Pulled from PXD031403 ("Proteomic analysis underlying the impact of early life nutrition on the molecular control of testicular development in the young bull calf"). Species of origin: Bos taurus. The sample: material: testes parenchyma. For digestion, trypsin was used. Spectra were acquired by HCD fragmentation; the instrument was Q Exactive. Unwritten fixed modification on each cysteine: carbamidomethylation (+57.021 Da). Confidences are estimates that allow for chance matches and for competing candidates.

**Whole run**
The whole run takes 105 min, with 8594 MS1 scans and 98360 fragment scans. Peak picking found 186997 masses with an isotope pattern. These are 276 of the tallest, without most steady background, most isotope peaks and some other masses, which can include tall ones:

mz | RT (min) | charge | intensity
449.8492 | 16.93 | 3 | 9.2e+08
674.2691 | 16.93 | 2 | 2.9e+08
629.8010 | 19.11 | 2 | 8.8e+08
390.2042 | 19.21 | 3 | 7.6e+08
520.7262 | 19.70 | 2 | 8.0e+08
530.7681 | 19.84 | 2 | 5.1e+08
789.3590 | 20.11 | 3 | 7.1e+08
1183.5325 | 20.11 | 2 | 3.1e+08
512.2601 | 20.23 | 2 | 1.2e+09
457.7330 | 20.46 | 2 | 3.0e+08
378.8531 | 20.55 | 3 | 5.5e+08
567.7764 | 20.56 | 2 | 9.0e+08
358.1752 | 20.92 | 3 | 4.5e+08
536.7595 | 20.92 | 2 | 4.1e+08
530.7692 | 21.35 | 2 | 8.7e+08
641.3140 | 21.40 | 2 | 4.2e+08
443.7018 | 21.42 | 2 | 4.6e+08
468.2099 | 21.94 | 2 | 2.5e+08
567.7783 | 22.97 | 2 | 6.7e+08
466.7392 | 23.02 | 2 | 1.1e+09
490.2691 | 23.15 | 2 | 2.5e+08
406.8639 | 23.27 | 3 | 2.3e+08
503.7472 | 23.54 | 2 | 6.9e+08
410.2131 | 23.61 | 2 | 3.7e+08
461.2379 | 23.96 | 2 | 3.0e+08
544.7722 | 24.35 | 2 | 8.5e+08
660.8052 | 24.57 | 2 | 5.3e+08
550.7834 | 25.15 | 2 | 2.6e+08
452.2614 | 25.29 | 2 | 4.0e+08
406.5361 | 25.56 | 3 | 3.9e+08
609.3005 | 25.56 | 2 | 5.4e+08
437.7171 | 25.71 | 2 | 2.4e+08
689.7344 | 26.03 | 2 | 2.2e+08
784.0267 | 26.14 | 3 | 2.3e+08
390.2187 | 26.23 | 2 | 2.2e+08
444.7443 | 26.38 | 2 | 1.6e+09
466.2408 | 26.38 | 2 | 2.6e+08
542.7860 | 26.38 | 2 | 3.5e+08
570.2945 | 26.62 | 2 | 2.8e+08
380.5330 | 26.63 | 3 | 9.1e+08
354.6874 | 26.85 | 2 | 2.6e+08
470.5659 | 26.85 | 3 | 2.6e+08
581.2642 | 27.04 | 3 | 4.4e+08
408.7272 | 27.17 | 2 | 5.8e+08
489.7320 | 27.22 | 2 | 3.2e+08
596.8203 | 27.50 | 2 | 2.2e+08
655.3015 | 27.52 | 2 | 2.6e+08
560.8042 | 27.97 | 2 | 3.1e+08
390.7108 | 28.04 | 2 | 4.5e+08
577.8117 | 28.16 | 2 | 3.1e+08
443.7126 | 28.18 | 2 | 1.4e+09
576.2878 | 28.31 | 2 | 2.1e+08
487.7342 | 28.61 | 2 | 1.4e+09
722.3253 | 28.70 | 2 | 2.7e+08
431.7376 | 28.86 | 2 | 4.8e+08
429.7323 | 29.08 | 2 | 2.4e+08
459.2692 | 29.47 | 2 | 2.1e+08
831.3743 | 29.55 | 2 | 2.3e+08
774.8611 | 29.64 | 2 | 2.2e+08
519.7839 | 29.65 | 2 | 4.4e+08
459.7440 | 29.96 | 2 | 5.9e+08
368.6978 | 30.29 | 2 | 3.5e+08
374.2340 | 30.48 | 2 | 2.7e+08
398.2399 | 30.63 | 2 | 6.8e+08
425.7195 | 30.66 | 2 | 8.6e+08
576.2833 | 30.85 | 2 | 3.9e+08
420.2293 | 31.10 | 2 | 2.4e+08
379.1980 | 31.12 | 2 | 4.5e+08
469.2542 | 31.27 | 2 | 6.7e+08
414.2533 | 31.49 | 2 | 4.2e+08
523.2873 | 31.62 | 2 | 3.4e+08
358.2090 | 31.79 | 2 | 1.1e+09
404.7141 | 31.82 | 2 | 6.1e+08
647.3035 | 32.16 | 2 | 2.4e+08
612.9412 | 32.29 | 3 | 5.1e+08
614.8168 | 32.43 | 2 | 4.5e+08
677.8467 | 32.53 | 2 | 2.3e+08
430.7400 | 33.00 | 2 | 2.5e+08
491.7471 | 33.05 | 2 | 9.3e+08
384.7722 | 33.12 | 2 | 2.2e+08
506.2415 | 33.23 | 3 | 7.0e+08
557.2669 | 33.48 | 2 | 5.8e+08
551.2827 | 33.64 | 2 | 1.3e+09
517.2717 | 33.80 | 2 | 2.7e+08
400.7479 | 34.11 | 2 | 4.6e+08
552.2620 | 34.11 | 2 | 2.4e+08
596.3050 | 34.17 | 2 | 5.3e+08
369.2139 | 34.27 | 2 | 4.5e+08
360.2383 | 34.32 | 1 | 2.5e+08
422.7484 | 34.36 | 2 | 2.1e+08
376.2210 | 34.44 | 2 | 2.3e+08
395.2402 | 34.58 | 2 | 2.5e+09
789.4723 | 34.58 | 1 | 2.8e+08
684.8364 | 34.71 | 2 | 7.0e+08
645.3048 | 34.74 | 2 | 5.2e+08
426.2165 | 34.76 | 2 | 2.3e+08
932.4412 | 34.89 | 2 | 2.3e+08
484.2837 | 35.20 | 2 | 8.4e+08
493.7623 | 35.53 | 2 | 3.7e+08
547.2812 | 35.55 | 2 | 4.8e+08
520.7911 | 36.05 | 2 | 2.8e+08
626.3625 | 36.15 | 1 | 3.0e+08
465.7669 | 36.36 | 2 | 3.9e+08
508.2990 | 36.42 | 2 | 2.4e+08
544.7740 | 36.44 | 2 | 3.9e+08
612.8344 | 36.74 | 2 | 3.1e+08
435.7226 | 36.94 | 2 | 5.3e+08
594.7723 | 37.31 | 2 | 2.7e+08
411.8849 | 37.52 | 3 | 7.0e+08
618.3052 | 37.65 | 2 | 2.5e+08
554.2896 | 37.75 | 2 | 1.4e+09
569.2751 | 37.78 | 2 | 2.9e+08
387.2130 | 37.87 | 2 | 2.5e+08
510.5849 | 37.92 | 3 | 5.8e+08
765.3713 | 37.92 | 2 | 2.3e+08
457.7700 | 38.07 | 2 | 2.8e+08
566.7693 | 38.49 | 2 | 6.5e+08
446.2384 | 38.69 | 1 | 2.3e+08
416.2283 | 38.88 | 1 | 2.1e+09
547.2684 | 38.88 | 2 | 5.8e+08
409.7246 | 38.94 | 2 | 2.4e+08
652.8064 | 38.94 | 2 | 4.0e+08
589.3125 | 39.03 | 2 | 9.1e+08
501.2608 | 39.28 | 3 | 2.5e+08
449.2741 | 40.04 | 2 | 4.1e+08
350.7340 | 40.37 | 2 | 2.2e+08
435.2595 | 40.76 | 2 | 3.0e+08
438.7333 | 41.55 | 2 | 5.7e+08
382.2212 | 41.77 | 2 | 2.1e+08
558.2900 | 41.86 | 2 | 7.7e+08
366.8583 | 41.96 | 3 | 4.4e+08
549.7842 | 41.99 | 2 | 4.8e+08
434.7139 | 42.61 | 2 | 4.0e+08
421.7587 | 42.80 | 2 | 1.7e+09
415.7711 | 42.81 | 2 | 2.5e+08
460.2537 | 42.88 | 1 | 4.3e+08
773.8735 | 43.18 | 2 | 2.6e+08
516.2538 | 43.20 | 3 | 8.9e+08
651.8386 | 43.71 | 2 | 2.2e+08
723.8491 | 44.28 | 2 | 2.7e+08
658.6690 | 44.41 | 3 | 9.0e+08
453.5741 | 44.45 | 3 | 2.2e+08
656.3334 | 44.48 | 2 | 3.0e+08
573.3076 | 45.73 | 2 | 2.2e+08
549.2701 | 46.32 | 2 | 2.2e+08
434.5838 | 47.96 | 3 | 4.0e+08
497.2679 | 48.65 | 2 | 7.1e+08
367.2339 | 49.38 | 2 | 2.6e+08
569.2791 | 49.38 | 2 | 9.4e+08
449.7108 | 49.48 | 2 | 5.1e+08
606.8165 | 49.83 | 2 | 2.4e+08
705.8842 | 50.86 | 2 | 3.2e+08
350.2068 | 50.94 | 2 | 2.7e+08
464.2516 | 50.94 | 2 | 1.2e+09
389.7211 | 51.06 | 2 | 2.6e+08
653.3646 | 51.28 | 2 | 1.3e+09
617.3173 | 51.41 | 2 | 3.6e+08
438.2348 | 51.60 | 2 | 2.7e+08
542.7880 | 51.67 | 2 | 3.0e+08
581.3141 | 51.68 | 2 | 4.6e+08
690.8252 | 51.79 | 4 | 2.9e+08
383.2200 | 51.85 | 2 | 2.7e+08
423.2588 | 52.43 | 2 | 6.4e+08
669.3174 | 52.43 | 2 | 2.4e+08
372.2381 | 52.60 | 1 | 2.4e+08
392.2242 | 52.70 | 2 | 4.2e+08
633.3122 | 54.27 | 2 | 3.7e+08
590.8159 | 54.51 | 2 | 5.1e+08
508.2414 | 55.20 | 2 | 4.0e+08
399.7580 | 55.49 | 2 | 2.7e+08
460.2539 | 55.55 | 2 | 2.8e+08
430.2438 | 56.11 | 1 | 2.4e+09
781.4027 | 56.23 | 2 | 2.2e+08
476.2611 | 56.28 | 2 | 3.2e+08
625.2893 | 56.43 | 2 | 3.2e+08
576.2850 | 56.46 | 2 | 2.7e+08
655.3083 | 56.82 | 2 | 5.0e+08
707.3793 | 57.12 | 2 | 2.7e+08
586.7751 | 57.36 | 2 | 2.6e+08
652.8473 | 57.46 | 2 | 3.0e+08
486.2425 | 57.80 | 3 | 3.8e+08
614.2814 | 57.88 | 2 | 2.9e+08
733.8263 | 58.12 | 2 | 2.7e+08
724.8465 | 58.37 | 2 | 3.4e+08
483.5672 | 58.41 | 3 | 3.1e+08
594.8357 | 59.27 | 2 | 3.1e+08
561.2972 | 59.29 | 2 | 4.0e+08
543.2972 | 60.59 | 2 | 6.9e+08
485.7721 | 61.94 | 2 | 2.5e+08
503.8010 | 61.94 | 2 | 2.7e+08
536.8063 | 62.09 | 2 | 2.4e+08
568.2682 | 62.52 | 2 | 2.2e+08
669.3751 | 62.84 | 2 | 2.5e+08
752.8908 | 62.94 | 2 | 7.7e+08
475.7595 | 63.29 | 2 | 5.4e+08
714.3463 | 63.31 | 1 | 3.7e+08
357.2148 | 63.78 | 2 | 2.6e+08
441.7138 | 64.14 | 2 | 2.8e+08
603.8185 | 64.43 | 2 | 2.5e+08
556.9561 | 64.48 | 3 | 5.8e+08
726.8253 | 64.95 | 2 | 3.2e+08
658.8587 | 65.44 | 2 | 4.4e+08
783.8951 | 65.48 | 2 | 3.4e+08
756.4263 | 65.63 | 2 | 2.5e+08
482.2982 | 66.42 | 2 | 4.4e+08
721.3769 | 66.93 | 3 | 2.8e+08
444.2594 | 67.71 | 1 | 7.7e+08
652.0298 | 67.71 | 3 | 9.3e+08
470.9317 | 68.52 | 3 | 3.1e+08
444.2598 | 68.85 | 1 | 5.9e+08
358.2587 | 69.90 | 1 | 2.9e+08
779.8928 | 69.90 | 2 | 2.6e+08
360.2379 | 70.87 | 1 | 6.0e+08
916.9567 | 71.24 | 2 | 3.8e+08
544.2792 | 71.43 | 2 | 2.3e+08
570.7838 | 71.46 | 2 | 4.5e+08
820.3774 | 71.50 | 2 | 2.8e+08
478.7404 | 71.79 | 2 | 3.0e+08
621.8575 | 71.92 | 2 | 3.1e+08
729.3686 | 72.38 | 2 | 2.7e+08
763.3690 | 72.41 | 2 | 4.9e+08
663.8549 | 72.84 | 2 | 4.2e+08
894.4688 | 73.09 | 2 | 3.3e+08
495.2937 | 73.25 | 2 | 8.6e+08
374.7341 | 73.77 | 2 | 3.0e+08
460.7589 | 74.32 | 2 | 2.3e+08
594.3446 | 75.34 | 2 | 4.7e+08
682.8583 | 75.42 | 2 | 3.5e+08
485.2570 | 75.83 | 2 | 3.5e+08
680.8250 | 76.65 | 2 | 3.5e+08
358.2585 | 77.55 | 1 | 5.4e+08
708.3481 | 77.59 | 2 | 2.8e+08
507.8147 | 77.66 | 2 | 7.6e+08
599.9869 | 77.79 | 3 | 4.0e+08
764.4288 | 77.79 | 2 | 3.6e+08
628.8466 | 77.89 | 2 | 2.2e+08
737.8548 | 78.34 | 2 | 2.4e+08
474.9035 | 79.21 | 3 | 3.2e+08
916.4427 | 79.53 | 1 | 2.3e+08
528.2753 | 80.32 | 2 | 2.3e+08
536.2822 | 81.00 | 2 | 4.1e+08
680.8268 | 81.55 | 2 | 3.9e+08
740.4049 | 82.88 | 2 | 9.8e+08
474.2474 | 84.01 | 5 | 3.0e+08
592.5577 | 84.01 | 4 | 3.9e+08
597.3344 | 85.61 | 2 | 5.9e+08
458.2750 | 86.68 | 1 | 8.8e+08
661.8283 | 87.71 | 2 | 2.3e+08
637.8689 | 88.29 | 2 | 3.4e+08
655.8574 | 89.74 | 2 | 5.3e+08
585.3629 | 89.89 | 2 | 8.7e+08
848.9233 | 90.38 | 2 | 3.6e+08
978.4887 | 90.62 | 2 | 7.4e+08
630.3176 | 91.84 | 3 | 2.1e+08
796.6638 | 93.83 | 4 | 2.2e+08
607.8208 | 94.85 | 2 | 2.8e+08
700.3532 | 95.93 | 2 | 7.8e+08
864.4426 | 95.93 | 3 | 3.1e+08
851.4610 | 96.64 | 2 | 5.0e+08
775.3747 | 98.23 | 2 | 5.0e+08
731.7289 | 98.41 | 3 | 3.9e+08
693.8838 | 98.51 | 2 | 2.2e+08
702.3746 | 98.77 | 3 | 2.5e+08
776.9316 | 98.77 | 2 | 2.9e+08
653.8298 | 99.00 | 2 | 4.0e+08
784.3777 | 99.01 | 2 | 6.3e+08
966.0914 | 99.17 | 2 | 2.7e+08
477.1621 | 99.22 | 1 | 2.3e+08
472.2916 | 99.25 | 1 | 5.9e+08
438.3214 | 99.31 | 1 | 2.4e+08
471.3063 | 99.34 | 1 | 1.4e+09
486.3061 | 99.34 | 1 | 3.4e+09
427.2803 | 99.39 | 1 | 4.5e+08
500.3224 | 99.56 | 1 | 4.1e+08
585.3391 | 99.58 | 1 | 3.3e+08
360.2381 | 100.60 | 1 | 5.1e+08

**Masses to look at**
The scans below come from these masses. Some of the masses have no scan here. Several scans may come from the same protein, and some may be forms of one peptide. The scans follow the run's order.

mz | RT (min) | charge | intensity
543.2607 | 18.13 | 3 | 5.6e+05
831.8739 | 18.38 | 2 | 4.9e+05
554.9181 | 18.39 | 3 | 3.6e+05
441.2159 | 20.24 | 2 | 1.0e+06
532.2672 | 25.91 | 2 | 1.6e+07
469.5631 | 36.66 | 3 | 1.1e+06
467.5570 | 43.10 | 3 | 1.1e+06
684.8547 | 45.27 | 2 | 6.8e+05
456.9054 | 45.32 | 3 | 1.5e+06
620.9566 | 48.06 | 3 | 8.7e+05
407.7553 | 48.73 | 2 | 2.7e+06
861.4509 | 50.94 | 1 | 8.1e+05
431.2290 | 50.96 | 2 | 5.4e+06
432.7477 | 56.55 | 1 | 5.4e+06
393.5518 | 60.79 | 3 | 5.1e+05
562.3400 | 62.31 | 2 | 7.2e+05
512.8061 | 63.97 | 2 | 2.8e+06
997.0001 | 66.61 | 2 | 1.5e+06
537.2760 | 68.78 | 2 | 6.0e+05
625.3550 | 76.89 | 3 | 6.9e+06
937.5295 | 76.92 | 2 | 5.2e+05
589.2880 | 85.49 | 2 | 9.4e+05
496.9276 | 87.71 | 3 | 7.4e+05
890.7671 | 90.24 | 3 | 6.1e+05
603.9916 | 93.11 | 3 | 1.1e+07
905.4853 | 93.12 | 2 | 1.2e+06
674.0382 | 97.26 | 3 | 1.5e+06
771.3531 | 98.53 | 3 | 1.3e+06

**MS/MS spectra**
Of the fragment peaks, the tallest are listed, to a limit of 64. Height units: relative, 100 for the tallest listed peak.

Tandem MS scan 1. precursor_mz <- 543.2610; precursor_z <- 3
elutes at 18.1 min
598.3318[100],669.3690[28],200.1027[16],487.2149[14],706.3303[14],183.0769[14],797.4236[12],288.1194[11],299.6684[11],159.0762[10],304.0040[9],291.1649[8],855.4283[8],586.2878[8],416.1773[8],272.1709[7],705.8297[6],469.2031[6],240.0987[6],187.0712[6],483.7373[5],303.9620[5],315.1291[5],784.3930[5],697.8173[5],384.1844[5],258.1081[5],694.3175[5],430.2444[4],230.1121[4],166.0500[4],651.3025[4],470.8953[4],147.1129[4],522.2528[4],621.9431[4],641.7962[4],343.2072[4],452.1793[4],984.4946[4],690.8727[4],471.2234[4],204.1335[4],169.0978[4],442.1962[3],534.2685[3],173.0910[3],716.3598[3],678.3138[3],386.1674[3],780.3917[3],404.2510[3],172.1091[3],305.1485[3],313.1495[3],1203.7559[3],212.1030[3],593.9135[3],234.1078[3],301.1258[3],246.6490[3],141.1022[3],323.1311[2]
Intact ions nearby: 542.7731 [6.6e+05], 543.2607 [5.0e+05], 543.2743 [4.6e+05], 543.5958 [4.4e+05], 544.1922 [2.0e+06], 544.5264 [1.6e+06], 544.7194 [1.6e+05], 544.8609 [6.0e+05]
Top hit: AQQESTQAENHLSGK, 99%
From: Intraflagellar transport protein 43 homolog (IFT43, Q2TBN9)
Assigned peaks: 147.1129 -> y(1), 172.1091 -> a(2), 183.0769 -> b(2)-NH3, 200.1027 -> b(2), 204.1335 -> y(2), 291.1649 -> y(3), 315.1291 -> int AEN, 384.1844 -> y(7)-NH3++, 386.1674 -> int QQE, 404.2510 -> y(4), 483.7373 -> y(9)-NH3++, 586.2878 -> y(11)++, 641.7962 -> y(12)-H2O++, 705.8297 -> y(13)-H2O++, 706.3303 -> y(13)-NH3++, 784.3930 -> y(7), 855.4283 -> y(8)
Probably mixed in: TGEQAPASAPR [z=2] - 159.0762 -> b(2), 272.1709 -> y(2), 288.1194 -> b(3), 343.2072 -> y(3), 416.1773 -> b(4), 487.2149 -> b(5), 598.3318 -> y(6), 669.3690 -> y(7), 797.4236 -> y(8)

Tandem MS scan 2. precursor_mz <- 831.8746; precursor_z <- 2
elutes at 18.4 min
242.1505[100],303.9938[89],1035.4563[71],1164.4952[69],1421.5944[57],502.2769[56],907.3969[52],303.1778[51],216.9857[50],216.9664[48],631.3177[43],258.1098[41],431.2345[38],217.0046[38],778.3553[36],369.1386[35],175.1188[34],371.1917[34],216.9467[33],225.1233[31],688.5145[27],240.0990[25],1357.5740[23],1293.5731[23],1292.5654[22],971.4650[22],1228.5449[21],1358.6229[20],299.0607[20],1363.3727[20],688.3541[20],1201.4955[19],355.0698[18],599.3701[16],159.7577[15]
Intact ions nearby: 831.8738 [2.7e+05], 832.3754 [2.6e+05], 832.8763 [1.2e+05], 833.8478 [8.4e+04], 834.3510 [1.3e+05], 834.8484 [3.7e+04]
Top hit: LQEQEQEM[+15.9949]EAQQR, 99%
From: Guanylate binding protein family member 6 (LOC513659, F1N1I1)
Assigned peaks: 175.1188 -> y(1), 225.1233 -> b(2)-NH3, 240.0990 -> int QE-H2O, 242.1505 -> b(2), 258.1098 -> int QE, 303.1778 -> y(2), 371.1917 -> b(3), 431.2345 -> y(3), 502.2769 -> y(4), 631.3177 -> y(5), 778.3553 -> y(6), 907.3969 -> y(7), 1035.4563 -> y(8), 1164.4952 -> y(9), 1292.5654 -> y(10), 1293.5731 -> y(10) isotope, 1421.5944 -> y(11)

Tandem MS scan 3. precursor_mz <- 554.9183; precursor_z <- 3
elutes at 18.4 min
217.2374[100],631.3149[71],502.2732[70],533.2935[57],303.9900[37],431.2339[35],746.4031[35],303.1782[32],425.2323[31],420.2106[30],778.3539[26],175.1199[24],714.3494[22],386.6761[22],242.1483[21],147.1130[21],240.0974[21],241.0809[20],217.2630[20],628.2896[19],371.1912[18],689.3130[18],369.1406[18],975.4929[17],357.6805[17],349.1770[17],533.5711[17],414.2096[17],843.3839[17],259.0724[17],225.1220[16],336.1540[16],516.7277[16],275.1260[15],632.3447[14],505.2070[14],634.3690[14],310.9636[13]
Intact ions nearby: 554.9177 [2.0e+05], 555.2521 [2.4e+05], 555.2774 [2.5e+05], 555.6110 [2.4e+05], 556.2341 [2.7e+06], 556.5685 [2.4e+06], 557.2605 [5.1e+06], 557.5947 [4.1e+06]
Same neutral mass as scan 2, in a different charge state and at about the same time. The peaks in common include scan 2's b(2), b(3), y(1), y(2), y(3), y(4), y(5) and y(6).
Top hit: LQEQEQEM[+15.9949]EAQQR, 99%
From: Guanylate binding protein family member 6 (LOC513659, F1N1I1)
Assigned peaks: 175.1199 -> y(1), 225.1220 -> b(2)-NH3, 242.1483 -> b(2), 303.1782 -> y(2), 371.1912 -> b(3), 414.2096 -> y(3)-NH3, 431.2339 -> y(3), 502.2732 -> y(4), 628.2896 -> b(5), 631.3149 -> y(5), 714.3494 -> y(6)-CH4SO, 778.3539 -> y(6)
Probably mixed in: HHQASQTQNVIASDK [z=3] - 147.1130 -> y(1), 275.1260 -> b(2), 420.2106 -> y(4), 533.2935 -> y(5), 689.3130 -> b(6), 746.4031 -> y(7)

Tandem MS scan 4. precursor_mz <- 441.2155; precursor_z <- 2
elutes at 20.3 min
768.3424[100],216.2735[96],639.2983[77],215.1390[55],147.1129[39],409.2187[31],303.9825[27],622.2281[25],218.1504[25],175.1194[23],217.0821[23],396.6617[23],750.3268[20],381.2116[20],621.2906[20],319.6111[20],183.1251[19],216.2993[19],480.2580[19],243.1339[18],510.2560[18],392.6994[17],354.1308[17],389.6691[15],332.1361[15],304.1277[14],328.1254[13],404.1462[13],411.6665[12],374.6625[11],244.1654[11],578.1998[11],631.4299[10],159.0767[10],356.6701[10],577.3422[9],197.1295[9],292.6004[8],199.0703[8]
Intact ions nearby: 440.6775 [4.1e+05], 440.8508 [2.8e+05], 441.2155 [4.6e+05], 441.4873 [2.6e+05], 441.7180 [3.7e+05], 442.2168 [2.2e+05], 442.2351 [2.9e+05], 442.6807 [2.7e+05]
Top hit: IEEEYAK, 99%
From: Growth arrest-specific protein 7 (GAS7, A0A3Q1M5P1)
Assigned peaks: 147.1129 -> y(1), 215.1390 -> a(2), 218.1504 -> y(2), 243.1339 -> b(2), 381.2116 -> y(3), 510.2560 -> y(4), 621.2906 -> y(5)-H2O, 639.2983 -> y(5), 750.3268 -> y(6)-H2O, 768.3424 -> y(6)

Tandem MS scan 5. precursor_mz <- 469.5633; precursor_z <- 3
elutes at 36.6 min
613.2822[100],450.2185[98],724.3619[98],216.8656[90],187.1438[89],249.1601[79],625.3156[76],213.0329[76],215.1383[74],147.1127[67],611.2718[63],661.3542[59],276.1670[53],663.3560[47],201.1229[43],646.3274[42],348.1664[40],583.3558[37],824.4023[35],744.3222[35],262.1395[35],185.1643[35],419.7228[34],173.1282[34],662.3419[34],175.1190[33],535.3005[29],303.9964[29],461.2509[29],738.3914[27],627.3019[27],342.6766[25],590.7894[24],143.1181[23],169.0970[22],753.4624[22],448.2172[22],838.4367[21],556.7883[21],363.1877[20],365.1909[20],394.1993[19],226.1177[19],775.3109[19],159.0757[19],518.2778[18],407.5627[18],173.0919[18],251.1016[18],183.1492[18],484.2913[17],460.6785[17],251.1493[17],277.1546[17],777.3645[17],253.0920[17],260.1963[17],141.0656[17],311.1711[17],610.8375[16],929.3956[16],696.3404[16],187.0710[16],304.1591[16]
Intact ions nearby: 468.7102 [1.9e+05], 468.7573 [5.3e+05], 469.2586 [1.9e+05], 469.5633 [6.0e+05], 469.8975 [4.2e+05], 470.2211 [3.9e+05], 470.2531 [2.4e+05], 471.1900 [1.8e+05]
Top hit: QVHIGQMYSTDK, 99%
From: LYR motif-containing protein 4 (LYRM4, Q0VCG0)
Assigned peaks: 147.1127 -> y(1), 173.0919 -> y(3)-H2O++, 262.1395 -> y(2), 348.1664 -> b(3)-NH3, 363.1877 -> y(3), 365.1909 -> b(3), 450.2185 -> y(4), 461.2509 -> b(4)-NH3, 535.3005 -> b(5), 613.2822 -> y(5), 646.3274 -> b(6)-NH3, 663.3560 -> b(6), 744.3222 -> y(6), 777.3645 -> b(7)-NH3, 929.3956 -> y(8)

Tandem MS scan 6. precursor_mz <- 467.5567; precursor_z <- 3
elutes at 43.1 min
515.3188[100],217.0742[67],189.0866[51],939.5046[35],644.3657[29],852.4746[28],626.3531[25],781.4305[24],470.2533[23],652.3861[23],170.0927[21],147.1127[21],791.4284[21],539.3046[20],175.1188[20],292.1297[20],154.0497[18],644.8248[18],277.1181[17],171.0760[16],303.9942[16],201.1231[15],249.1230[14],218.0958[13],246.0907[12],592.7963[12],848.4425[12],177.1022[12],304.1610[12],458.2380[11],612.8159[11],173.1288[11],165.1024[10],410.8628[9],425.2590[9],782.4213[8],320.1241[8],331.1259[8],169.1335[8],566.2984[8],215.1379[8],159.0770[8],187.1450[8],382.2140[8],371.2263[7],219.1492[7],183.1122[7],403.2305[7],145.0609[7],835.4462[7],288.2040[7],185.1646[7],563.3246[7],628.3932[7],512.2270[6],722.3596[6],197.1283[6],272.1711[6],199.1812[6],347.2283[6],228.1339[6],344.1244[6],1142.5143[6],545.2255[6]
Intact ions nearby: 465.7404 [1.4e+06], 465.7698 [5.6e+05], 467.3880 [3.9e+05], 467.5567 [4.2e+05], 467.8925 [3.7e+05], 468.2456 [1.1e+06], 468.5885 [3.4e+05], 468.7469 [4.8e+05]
Top hit: SENMSAEINHLR, 99%
From: Guanylate binding protein family member 6 (LOC513659, F1N1I1)
Assigned peaks: 175.1188 -> y(1), 189.0866 -> a(2), 288.2040 -> y(2), 331.1259 -> b(3), 382.2140 -> y(6)-H2O++, 425.2590 -> y(3), 470.2533 -> y(8)++, 539.3046 -> y(4), 592.7963 -> y(10)++, 652.3861 -> y(5), 781.4305 -> y(6), 835.4462 -> y(7)-NH3, 852.4746 -> y(7), 939.5046 -> y(8)
Probably mixed in: SGFEPASLK [z=2] - 145.0609 -> b(2), 147.1127 -> y(1), 292.1297 -> b(3), 347.2283 -> y(3), 515.3188 -> y(5), 644.3657 -> y(6), 791.4284 -> y(7)

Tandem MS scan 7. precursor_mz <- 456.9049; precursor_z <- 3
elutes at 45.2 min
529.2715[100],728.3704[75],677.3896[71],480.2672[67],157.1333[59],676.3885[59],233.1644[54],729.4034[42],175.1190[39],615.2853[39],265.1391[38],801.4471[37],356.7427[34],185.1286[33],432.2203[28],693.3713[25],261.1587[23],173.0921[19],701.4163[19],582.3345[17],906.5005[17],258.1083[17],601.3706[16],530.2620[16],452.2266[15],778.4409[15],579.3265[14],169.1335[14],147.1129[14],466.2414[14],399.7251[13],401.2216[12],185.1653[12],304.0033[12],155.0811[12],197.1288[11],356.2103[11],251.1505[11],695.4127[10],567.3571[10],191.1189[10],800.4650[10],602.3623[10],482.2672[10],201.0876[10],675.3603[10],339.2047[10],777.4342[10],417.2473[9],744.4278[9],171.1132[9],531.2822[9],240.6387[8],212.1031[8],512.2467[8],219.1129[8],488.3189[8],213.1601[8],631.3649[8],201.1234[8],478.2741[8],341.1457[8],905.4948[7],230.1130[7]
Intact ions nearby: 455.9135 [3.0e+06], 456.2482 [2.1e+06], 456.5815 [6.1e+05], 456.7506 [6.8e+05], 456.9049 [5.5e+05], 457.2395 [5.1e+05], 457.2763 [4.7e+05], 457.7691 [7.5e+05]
Top hit: IHLNSQFPGAER, 99%
From: Selenocysteine lyase (SCLY, A2VDS1)
Assigned peaks: 175.1190 -> y(1), 251.1505 -> b(2), 265.1391 -> y(5)++, 432.2203 -> y(4), 478.2741 -> b(4), 512.2467 -> y(5)-NH3, 529.2715 -> y(5), 675.3603 -> b(6)-H2O, 693.3713 -> b(6)
Probably mixed in: LFAEGATPVPHAR [z=3] - 261.1587 -> b(2), 480.2672 -> y(4), 676.3885 -> y(6), 777.4342 -> y(7), 905.4948 -> y(9)

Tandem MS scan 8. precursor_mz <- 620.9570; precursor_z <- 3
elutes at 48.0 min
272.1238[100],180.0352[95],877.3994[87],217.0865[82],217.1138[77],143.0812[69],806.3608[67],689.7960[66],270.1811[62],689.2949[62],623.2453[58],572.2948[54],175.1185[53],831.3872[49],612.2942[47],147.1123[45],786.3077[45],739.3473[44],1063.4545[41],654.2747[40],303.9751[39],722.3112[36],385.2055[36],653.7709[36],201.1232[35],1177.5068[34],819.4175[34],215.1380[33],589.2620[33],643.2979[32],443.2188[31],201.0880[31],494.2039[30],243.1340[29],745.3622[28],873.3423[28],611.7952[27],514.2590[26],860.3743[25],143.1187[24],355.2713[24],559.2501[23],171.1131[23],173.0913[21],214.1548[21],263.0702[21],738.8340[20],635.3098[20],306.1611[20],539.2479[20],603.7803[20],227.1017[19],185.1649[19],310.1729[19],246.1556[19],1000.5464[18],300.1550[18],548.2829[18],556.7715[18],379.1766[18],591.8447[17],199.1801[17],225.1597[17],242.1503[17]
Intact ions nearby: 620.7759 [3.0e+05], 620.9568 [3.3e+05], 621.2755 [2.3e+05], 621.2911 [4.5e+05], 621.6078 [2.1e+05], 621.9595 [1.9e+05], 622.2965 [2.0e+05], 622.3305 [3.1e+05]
Top hit: AAELVAENGEAYEAHMR, 99%
From: Selenocysteine lyase (SCLY, A2VDS1)
Assigned peaks: 143.0812 -> b(2), 175.1185 -> y(1), 272.1238 -> b(3), 300.1550 -> int VAE, 306.1611 -> y(2), 385.2055 -> b(4), 443.2188 -> y(3), 514.2590 -> y(4), 589.2620 -> y(10)++, 643.2979 -> y(5), 653.7709 -> y(11)++, 654.2747 -> y(11)++ isotope, 689.2949 -> y(12)++, 689.7960 -> y(12)++ isotope, 738.8340 -> y(13)++, 806.3608 -> y(6), 860.3743 -> y(7)-NH3, 877.3994 -> y(7), 1063.4545 -> y(9), 1177.5068 -> y(10)

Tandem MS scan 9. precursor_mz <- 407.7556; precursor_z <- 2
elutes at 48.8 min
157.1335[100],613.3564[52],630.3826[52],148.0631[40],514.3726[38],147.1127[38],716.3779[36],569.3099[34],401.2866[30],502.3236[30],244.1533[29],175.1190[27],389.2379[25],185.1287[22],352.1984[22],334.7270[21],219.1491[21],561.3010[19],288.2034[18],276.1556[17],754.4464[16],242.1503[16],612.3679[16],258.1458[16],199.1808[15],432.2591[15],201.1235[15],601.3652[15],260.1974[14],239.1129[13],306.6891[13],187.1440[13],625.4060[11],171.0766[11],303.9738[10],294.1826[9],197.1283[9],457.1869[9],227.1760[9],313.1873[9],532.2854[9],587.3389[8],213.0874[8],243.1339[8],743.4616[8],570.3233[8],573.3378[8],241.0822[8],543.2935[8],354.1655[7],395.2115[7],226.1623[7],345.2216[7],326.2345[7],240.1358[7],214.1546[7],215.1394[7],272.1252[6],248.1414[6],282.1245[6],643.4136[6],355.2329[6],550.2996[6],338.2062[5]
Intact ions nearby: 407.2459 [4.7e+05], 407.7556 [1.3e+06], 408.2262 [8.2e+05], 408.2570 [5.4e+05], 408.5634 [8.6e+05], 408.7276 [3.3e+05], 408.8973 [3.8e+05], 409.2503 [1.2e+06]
Top hit: ALQILEK, 99%
From: Guanylate binding protein family member 6 (LOC513659, F1N1I1)
Assigned peaks: 147.1127 -> y(1), 157.1335 -> a(2), 185.1287 -> b(2), 258.1458 -> y(2)-H2O, 276.1556 -> y(2), 306.6891 -> y(5)-H2O++, 313.1873 -> b(3), 355.2329 -> int LQI, 389.2379 -> y(3), 502.3236 -> y(4), 612.3679 -> y(5)-H2O, 613.3564 -> y(5)-NH3, 630.3826 -> y(5), 743.4616 -> y(6)
Probably mixed in: THLPTIESAVR [z=3] - 175.1190 -> y(1), 239.1129 -> b(2), 345.2216 -> y(3), 352.1984 -> b(3), 432.2591 -> y(4), 550.2996 -> b(5), 561.3010 -> y(5)

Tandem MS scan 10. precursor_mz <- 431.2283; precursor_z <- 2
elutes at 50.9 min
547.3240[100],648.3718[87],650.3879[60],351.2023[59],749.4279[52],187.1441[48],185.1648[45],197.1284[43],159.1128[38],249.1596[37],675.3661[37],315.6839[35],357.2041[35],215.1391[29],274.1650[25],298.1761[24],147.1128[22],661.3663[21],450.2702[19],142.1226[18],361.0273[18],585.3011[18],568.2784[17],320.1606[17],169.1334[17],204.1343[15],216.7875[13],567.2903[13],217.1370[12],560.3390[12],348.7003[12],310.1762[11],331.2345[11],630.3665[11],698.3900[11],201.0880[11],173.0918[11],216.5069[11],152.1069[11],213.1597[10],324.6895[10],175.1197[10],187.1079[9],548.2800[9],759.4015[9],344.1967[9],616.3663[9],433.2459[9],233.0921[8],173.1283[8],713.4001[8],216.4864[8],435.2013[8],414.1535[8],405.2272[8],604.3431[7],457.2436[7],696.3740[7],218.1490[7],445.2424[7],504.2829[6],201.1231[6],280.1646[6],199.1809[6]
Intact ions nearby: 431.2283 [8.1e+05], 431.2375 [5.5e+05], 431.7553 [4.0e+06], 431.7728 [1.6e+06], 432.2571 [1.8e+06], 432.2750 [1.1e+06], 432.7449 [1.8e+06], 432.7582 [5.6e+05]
Top hit: AELLEMR, 90%
From: Alanine and arginine rich domain containing protein (AARD, G3MXY2)
Assigned peaks: 173.0918 -> a(2), 175.1197 -> y(1), 201.0880 -> b(2), 435.2013 -> y(3), 548.2800 -> y(4), 661.3663 -> y(5)

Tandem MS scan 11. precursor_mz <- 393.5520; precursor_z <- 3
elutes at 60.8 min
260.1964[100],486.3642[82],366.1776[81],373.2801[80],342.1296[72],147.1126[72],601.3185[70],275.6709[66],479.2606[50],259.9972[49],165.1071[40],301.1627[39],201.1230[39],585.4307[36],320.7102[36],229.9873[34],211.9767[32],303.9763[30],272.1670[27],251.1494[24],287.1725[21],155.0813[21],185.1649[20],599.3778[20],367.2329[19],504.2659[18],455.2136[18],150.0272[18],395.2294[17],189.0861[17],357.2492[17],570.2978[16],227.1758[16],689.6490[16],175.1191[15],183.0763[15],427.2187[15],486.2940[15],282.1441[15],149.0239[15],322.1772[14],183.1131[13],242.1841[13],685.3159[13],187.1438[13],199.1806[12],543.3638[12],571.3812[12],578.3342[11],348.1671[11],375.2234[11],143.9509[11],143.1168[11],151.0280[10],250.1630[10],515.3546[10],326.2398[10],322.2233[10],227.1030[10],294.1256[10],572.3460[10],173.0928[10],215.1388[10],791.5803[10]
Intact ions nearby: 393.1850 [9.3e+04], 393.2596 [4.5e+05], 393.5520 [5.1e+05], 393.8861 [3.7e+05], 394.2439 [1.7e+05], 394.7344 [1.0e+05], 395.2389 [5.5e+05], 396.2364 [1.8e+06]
Top hit: DIHLVPEDIK, 99%
From: Putative helicase MOV-10 (MOV10, Q0V8H6)
Assigned peaks: 147.1126 -> y(1), 201.1230 -> a(2), 242.1841 -> y(2)-H2O, 260.1964 -> y(2), 301.1627 -> y(5)++, 342.1296 -> int PED, 348.1671 -> b(3)-H2O, 366.1776 -> b(3), 375.2234 -> y(3), 455.2136 -> int PEDI, 479.2606 -> b(4), 504.2659 -> y(4), 578.3342 -> b(5), 601.3185 -> y(5)

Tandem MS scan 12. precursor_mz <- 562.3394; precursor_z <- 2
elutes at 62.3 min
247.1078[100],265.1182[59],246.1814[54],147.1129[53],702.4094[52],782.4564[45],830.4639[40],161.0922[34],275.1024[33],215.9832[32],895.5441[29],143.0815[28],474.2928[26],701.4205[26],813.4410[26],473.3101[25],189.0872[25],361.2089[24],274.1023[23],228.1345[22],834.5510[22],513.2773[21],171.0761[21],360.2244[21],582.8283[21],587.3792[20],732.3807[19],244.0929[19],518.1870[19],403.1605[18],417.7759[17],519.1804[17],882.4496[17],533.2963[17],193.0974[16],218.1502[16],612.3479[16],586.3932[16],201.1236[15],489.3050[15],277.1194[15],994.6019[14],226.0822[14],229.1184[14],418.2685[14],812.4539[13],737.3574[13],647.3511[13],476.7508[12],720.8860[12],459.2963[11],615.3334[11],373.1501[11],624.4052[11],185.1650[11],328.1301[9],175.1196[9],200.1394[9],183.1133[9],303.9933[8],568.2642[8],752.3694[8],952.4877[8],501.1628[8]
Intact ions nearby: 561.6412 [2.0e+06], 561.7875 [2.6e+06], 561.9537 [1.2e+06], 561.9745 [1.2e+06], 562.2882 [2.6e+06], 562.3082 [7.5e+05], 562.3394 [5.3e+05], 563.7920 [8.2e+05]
Top hit: TSTPLAPLPVK, 98%
From: [F-actin]-monooxygenase MICAL3 (MICAL3, G3MWR8)
Assigned peaks: 147.1129 -> y(1), 161.0922 -> a(2), 171.0761 -> b(2)-H2O, 189.0872 -> b(2), 246.1814 -> y(2), 417.7759 -> y(8)++, 459.2963 -> y(9)-H2O++, 624.4052 -> y(6), 834.5510 -> y(8)

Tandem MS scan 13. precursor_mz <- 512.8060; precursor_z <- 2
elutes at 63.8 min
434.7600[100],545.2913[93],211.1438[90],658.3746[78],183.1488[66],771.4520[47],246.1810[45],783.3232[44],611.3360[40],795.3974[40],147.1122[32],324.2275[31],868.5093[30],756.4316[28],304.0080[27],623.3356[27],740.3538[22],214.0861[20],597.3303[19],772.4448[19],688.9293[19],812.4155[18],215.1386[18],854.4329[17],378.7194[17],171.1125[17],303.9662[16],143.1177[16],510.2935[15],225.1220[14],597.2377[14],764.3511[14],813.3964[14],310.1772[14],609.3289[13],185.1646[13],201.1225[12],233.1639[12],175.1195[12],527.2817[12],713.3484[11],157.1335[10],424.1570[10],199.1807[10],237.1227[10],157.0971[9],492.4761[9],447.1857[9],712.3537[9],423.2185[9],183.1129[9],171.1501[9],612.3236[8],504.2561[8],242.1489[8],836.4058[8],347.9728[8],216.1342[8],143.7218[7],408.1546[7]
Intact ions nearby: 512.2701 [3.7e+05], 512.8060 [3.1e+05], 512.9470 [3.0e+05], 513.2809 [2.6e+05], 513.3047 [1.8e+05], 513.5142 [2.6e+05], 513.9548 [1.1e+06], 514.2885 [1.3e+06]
Top hit: GVPLLPSDVK, 99%
From: Putative helicase MOV-10 (MOV10, Q0V8H6)
Assigned peaks: 147.1122 -> y(1), 157.0971 -> b(2), 246.1810 -> y(2), 324.2275 -> int PLL, 434.7600 -> y(8)++, 527.2817 -> y(5)-H2O, 545.2913 -> y(5), 623.3356 -> int PLLPSD, 658.3746 -> y(6), 771.4520 -> y(7), 868.5093 -> y(8)

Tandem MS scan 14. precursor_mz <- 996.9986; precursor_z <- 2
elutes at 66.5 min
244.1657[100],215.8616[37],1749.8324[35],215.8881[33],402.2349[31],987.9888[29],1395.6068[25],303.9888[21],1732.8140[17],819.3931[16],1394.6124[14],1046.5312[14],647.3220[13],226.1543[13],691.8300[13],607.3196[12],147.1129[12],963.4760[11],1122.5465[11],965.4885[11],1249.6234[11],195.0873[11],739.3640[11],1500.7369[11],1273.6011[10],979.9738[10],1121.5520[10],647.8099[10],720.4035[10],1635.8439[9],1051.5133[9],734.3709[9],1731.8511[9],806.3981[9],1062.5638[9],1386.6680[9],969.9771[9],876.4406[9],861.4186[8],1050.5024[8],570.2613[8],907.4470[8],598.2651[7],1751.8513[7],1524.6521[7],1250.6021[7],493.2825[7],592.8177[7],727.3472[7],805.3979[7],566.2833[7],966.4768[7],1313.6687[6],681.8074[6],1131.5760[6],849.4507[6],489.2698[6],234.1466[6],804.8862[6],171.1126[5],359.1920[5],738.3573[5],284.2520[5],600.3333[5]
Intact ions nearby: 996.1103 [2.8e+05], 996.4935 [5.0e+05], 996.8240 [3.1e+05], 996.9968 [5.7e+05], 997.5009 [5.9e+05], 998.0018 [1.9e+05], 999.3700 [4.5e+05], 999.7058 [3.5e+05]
Top hit: ELLHNIENVSEDQLDPK, 99%
From: Guanylate binding protein family member 6 (LOC513659, F1N1I1)
Assigned peaks: 147.1129 -> y(1), 226.1543 -> y(2)-H2O, 244.1657 -> y(2), 359.1920 -> y(3), 493.2825 -> b(4), 566.2833 -> b(10)-H2O++, 600.3333 -> y(5), 607.3196 -> b(5), 720.4035 -> b(6), 819.3931 -> y(14)++, 849.4507 -> b(7), 963.4760 -> b(8), 987.9888 -> parent-H2O++, 1062.5638 -> b(9), 1131.5760 -> b(10)-H2O, 1273.6011 -> y(11), 1386.6680 -> y(12), 1500.7369 -> y(13), 1731.8511 -> b(15)-H2O, 1732.8140 -> b(15)-NH3, 1749.8324 -> b(15)

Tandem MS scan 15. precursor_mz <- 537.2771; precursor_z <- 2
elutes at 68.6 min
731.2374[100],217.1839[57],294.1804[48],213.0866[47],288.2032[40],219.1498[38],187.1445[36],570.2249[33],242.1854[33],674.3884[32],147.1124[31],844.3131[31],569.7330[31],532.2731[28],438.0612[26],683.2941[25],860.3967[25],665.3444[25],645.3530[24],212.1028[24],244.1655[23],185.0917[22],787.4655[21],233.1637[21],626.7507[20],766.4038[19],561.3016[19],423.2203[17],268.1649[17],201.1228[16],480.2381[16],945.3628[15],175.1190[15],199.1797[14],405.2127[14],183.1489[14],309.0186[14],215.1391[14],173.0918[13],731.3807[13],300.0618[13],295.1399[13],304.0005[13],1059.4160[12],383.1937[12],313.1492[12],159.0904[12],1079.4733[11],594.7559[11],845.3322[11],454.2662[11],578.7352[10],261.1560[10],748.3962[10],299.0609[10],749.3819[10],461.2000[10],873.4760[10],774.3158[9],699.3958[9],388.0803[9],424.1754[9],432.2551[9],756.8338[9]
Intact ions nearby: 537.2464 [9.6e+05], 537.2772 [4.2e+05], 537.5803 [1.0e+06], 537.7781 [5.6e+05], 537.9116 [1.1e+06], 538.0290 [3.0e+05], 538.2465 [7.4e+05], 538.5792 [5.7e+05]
Top hit: EADLLEDIR, 90%
From: ArfGAP with RhoGAP domain, ankyrin repeat and PH domain 3 (FCHSD1, A0ABI0NV50)
Assigned peaks: 173.0918 -> a(2), 175.1190 -> y(1), 288.2032 -> y(2), 532.2731 -> y(4), 645.3530 -> y(5), 873.4760 -> y(7)

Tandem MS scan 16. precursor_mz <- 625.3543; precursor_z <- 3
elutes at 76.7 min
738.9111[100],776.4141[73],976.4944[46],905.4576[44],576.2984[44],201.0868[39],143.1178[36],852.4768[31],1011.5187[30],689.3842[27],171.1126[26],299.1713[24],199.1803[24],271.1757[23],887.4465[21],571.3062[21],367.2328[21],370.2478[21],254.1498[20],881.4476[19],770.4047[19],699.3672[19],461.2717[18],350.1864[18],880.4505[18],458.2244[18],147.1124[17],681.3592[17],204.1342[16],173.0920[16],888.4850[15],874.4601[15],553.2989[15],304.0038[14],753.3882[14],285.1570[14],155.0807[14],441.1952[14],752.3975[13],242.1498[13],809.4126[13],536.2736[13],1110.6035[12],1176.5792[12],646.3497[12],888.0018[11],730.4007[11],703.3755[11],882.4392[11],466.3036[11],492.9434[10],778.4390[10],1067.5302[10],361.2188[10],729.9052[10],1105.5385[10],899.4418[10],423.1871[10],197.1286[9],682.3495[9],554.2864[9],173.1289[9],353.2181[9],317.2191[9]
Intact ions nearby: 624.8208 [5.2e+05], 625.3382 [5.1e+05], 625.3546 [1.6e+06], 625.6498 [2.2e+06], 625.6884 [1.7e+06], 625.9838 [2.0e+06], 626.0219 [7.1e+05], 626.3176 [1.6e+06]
Top hit: VAGGLPGVLVHTDAAQALGK, 99%
From: Selenocysteine lyase (SCLY, A2VDS1)
Assigned peaks: 143.1178 -> a(2), 147.1124 -> y(1), 171.1126 -> b(2), 204.1342 -> y(2), 254.1498 -> int PGV, 285.1570 -> b(4), 299.1713 -> int AGGL, 317.2191 -> y(3), 367.2328 -> int LPGV, 370.2478 -> y(4)-H2O, 466.3036 -> int PGVLV, 729.9052 -> y(15)-H2O++, 730.4007 -> y(15)-NH3++, 738.9111 -> y(15)++, 770.4047 -> b(17)-H2O++, 852.4768 -> y(18)++, 874.4601 -> y(9), 888.0018 -> y(19)++, 1011.5187 -> y(10), 1110.6035 -> y(11)
Probably mixed in: QLDTLQAEAESLDNTVK [z=3] - 242.1498 -> b(2), 458.2244 -> b(4), 461.2717 -> y(4), 571.3062 -> b(5), 576.2984 -> y(5), 689.3842 -> y(6), 699.3672 -> b(6), 776.4141 -> y(7), 899.4418 -> b(8), 905.4576 -> y(8), 976.4944 -> y(9), 1105.5385 -> y(10), 1176.5792 -> y(11)

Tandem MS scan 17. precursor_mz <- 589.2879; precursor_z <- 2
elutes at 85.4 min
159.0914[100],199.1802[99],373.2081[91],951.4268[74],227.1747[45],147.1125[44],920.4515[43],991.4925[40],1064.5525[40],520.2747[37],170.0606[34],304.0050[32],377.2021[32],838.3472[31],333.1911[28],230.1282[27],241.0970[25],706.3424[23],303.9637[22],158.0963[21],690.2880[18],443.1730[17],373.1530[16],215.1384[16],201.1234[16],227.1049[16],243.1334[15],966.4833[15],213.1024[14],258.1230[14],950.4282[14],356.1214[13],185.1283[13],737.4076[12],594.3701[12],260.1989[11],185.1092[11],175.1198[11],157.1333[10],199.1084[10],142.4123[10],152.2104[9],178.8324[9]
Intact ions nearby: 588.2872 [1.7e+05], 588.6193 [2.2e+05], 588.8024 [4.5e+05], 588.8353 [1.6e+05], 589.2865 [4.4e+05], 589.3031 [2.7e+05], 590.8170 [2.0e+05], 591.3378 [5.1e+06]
Top hit: WADVWFPEK, 99%
From: Putative helicase MOV-10 (MOV10, Q0V8H6)
Assigned peaks: 147.1125 -> y(1), 159.0914 -> immonium W, 230.1282 -> a(2), 258.1230 -> b(2), 373.1530 -> b(3), 373.2081 -> y(3), 520.2747 -> y(4), 920.4515 -> y(7), 991.4925 -> y(8)

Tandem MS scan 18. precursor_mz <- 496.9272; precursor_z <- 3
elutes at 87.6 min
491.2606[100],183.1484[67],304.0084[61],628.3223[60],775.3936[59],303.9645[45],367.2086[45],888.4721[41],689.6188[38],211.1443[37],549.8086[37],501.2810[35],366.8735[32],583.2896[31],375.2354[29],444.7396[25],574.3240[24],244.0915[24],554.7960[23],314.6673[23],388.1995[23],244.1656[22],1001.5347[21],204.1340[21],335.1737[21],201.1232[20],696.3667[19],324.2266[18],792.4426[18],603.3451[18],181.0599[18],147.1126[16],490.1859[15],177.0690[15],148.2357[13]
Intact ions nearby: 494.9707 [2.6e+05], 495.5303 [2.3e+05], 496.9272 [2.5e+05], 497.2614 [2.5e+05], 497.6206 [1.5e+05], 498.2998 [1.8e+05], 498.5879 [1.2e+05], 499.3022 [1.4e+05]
Top hit: QDFPIIFHGVMGK, 99%
From: Putative helicase MOV-10 (MOV10, Q0V8H6)
Assigned peaks: 147.1126 -> y(1), 183.1484 -> int PI-CO, 204.1340 -> y(2), 211.1443 -> int PI, 244.0915 -> b(2), 314.6673 -> y(6)++, 324.2266 -> int PII, 335.1737 -> y(3), 366.8735 -> y(10)+++, 388.1995 -> y(7)++, 444.7396 -> y(8)++, 491.2606 -> y(5), 501.2810 -> y(9)++, 549.8086 -> y(10)++, 583.2896 -> b(5)-H2O, 628.3223 -> y(6), 696.3667 -> b(6)-H2O, 775.3936 -> y(7), 888.4721 -> y(8)

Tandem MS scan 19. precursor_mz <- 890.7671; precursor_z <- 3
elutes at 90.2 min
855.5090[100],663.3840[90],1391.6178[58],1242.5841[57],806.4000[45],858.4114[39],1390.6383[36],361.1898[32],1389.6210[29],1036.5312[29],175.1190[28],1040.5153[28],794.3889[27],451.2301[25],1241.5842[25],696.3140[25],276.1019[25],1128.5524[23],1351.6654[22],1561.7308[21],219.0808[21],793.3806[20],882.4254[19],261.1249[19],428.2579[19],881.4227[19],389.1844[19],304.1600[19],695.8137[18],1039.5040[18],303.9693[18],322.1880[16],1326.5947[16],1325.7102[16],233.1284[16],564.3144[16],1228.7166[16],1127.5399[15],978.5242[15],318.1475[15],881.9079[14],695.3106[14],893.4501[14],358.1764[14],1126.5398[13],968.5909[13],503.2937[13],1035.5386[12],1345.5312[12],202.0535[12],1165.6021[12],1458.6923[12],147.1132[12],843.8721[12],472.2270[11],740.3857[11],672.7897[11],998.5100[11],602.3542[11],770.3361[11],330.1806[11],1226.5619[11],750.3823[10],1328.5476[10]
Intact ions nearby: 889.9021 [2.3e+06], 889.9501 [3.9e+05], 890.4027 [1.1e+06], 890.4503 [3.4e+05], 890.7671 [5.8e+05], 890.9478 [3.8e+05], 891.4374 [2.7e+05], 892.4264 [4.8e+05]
Top hit: GSVDGCPDNSLENPPYLPGVVGGTLR, 90%
From: Lysosomal alpha-glucosidase (GAA, Q9MYM4)
Assigned peaks: 175.1190 -> y(1), 358.1764 -> int PPY, 428.2579 -> y(9)++, 503.2937 -> y(5), 602.3542 -> y(6), 663.3840 -> y(13)++, 855.5090 -> y(9), 968.5909 -> y(10), 1228.7166 -> y(12), 1345.5312 -> b(13)

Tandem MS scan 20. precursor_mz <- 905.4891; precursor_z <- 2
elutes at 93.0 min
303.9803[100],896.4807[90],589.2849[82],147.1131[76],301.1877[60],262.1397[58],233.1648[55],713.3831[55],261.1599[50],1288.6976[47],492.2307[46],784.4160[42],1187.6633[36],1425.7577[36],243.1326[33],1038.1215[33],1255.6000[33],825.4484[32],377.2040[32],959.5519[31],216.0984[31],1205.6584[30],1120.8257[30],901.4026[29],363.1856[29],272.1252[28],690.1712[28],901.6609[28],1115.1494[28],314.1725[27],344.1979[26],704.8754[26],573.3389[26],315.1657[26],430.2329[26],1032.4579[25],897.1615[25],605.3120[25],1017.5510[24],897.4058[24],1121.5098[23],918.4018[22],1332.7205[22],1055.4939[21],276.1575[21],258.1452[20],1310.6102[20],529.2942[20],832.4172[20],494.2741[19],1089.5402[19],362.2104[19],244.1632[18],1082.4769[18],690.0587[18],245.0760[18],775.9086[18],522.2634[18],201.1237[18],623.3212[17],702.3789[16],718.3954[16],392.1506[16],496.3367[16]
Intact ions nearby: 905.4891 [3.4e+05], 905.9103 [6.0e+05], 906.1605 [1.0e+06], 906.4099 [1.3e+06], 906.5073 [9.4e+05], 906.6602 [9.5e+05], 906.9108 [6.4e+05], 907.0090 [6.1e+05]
Top hit: LEAAHTDLLQLLESEK, 90%
From: Tubulin-specific chaperone A (TBCA, P48427)
Assigned peaks: 147.1131 -> y(1), 243.1326 -> b(2), 258.1452 -> y(2)-H2O, 272.1252 -> int EAA, 276.1575 -> y(2), 314.1725 -> b(3), 363.1856 -> y(3), 492.2307 -> y(4), 494.2741 -> a(5), 522.2634 -> b(5), 605.3120 -> y(5), 623.3212 -> b(6), 704.8754 -> y(12)-NH3++, 713.3831 -> y(12)++, 718.3954 -> y(6), 775.9086 -> y(14)-NH3++, 784.4160 -> y(14)++, 832.4172 -> b(15)++, 896.4807 -> parent-H2O++, 959.5519 -> y(8), 1187.6633 -> y(10), 1205.6584 -> b(11), 1288.6976 -> y(11), 1425.7577 -> y(12)

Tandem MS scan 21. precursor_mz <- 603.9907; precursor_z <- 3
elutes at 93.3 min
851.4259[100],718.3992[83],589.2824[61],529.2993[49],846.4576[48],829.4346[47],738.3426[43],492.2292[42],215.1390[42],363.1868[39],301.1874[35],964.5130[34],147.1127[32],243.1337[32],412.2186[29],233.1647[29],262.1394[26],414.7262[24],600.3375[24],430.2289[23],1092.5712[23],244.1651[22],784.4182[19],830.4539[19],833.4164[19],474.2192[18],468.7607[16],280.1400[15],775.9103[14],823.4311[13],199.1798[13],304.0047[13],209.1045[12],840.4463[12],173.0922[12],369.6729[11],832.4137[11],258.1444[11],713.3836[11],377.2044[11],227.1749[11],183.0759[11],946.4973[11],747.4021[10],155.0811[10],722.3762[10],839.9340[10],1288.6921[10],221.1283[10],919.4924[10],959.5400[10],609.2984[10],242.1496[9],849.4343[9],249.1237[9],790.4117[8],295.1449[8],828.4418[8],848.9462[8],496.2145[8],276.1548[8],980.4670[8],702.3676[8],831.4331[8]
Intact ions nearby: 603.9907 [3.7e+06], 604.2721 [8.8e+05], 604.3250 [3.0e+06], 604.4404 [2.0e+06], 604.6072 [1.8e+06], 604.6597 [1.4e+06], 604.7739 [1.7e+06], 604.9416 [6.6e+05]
The same neutral mass as scan 20, at another charge and at about the same time. Shared peaks include scan 20's y(2), y(3), y(4), y(6), y(8), y(11), y(12)++ and y(14)++.
Top hit: LEAAHTDLLQLLESEK, 99%
From: Tubulin-specific chaperone A (TBCA, P48427)
Assigned peaks: 147.1127 -> y(1), 173.0922 -> y(3)-H2O++, 199.1798 -> int LL-CO, 209.1045 -> int AH, 215.1390 -> a(2), 227.1749 -> int LL, 242.1496 -> int LQ, 243.1337 -> b(2), 258.1444 -> y(2)-H2O, 276.1548 -> y(2), 280.1400 -> int AAH, 363.1868 -> y(3), 369.6729 -> b(7)++, 414.7262 -> y(7)-H2O++, 474.2192 -> y(4)-H2O, 492.2292 -> y(4), 713.3836 -> y(12)++, 718.3992 -> y(6), 738.3426 -> b(7), 775.9103 -> y(14)-NH3++, 784.4182 -> y(14)++, 823.4311 -> b(15)-H2O++, 828.4418 -> y(7)-H2O, 829.4346 -> y(7)-NH3, 833.4164 -> b(8)-H2O, 839.9340 -> y(15)-H2O++, 846.4576 -> y(7), 848.9462 -> y(15)++, 851.4259 -> b(8), 946.4973 -> b(9)-H2O, 959.5400 -> y(8), 964.5130 -> b(9), 1092.5712 -> b(10), 1288.6921 -> y(11)

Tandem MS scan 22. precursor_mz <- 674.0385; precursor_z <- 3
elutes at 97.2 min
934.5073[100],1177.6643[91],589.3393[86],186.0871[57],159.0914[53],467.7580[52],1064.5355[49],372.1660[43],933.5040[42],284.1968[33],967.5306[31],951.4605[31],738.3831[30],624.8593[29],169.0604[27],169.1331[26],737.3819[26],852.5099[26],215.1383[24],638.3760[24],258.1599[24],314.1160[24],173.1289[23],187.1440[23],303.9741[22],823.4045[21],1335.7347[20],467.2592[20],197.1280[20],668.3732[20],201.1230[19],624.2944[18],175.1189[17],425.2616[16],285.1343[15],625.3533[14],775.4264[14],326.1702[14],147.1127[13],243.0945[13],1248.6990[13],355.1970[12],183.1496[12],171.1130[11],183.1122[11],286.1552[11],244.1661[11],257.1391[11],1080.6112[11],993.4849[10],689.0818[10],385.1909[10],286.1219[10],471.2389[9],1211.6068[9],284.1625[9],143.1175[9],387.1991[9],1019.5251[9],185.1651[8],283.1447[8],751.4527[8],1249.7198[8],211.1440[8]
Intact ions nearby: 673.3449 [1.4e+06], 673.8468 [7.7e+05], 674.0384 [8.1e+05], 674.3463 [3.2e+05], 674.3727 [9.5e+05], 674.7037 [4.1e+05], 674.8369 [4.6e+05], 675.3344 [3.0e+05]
Top hit: GQWVTLSAPLDTINVHLR, 99%
From: Lysosomal alpha-glucosidase (GAA, Q9MYM4)
Assigned peaks: 159.0914 -> immonium W, 169.0604 -> b(2)-NH3, 175.1189 -> y(1), 186.0871 -> b(2), 326.1702 -> int PLD, 372.1660 -> b(3), 387.1991 -> int WVT, 425.2616 -> y(3), 471.2389 -> b(4), 589.3393 -> y(10)++, 624.8593 -> y(11)++, 638.3760 -> y(5), 668.3732 -> y(12)++, 751.4527 -> y(6), 775.4264 -> y(14)++, 852.5099 -> y(7), 967.5306 -> y(8), 1080.6112 -> y(9), 1177.6643 -> y(10), 1248.6990 -> y(11), 1335.7347 -> y(12)

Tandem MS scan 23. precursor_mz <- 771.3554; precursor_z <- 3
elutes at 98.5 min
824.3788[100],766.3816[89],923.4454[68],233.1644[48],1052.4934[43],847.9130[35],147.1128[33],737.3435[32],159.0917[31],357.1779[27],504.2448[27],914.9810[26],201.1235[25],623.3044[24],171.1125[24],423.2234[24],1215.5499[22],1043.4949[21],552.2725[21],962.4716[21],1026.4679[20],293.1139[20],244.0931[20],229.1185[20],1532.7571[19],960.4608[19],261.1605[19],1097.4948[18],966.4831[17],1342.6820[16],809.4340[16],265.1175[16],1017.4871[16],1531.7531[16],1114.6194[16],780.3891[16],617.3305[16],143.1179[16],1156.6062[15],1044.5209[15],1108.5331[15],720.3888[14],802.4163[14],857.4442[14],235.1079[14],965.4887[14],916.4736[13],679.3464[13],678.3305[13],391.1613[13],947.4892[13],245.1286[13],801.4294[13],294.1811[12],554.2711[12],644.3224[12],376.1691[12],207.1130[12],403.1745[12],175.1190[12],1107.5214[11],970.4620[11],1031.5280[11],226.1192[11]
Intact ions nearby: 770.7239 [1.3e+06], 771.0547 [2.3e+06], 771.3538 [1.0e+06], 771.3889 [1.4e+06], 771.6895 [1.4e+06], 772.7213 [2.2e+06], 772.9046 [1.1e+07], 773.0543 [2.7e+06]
Top hit: VAIDAFYMDAYEVSNAEFEK, 99%
From: Formylglycine-generating enzyme (SUMF1, Q0P5L5)
Assigned peaks: 143.1179 -> a(2), 147.1128 -> y(1), 171.1125 -> b(2), 423.2234 -> y(3), 552.2725 -> y(4), 617.3305 -> b(6), 623.3044 -> y(5), 737.3435 -> y(6), 780.3891 -> b(7), 824.3788 -> y(7), 923.4454 -> y(8), 1026.4679 -> b(9), 1052.4934 -> y(9), 1097.4948 -> b(10), 1215.5499 -> y(10)

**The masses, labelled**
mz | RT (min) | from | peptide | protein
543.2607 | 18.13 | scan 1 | AQQESTQAENHLSGK | IFT43
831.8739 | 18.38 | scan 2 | LQEQEQEM[+15.9949]EAQQR | Guanylate binding protein family member 6 (F1N1I1)
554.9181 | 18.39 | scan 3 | LQEQEQEM[+15.9949]EAQQR | Guanylate binding protein family member 6 (F1N1I1)
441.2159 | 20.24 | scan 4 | IEEEYAK | GAS7
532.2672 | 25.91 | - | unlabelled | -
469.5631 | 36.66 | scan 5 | QVHIGQMYSTDK | LYRM4
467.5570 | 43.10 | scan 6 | SENMSAEINHLR | Guanylate binding protein family member 6 (F1N1I1)
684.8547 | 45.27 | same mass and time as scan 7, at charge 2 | IHLNSQFPGAER | SCLY
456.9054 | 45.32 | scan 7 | IHLNSQFPGAER | SCLY
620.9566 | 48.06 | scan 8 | AAELVAENGEAYEAHMR | SCLY
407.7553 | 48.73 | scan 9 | ALQILEK | Guanylate binding protein family member 6 (F1N1I1)
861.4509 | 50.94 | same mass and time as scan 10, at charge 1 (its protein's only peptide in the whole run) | AELLEMR | AARD (rests on one peptide)
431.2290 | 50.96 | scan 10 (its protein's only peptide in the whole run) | AELLEMR | AARD (rests on one peptide)
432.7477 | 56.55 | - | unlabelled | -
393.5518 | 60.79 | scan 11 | DIHLVPEDIK | MOV10
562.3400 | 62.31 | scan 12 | TSTPLAPLPVK | MICAL3
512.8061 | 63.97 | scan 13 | GVPLLPSDVK | MOV10
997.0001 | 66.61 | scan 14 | ELLHNIENVSEDQLDPK | Guanylate binding protein family member 6 (F1N1I1)
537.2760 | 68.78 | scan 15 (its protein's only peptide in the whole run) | EADLLEDIR | FCHSD1 (rests on one peptide)
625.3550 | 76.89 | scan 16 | VAGGLPGVLVHTDAAQALGK | SCLY
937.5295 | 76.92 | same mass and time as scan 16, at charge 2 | VAGGLPGVLVHTDAAQALGK | SCLY
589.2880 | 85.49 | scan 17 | WADVWFPEK | MOV10
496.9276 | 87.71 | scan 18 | QDFPIIFHGVMGK | MOV10
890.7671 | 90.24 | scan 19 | GSVDGCPDNSLENPPYLPGVVGGTLR | GAA
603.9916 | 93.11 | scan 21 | LEAAHTDLLQLLESEK | TBCA
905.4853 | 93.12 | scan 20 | LEAAHTDLLQLLESEK | TBCA
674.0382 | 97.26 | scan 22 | GQWVTLSAPLDTINVHLR | GAA
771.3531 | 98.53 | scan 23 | VAIDAFYMDAYEVSNAEFEK | SUMF1

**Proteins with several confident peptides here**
- Scans 2, 3, 6, 9 and 14: 4 peptides of Guanylate binding protein family member 6 (LOC513659, F1N1I1). These scans cover residues 27-33, 244-260, 509-521 and 568-579 of its 628 residues.
- Scans 7, 8 and 16: 3 peptides of Selenocysteine lyase (SCLY, A2VDS1). These scans cover residues 214-233, 301-317 and 335-346 of its 437 residues.
- Scans 11, 13, 17 and 18: 4 peptides of Putative helicase MOV-10 (MOV10, Q0V8H6). These scans cover residues 82-90, 480-489, 584-593 and 772-784 of its 1003 residues.
- Scans 19 and 22: 2 peptides of Lysosomal alpha-glucosidase (GAA, Q9MYM4). These scans cover residues 515-540 and 787-804 of its 937 residues.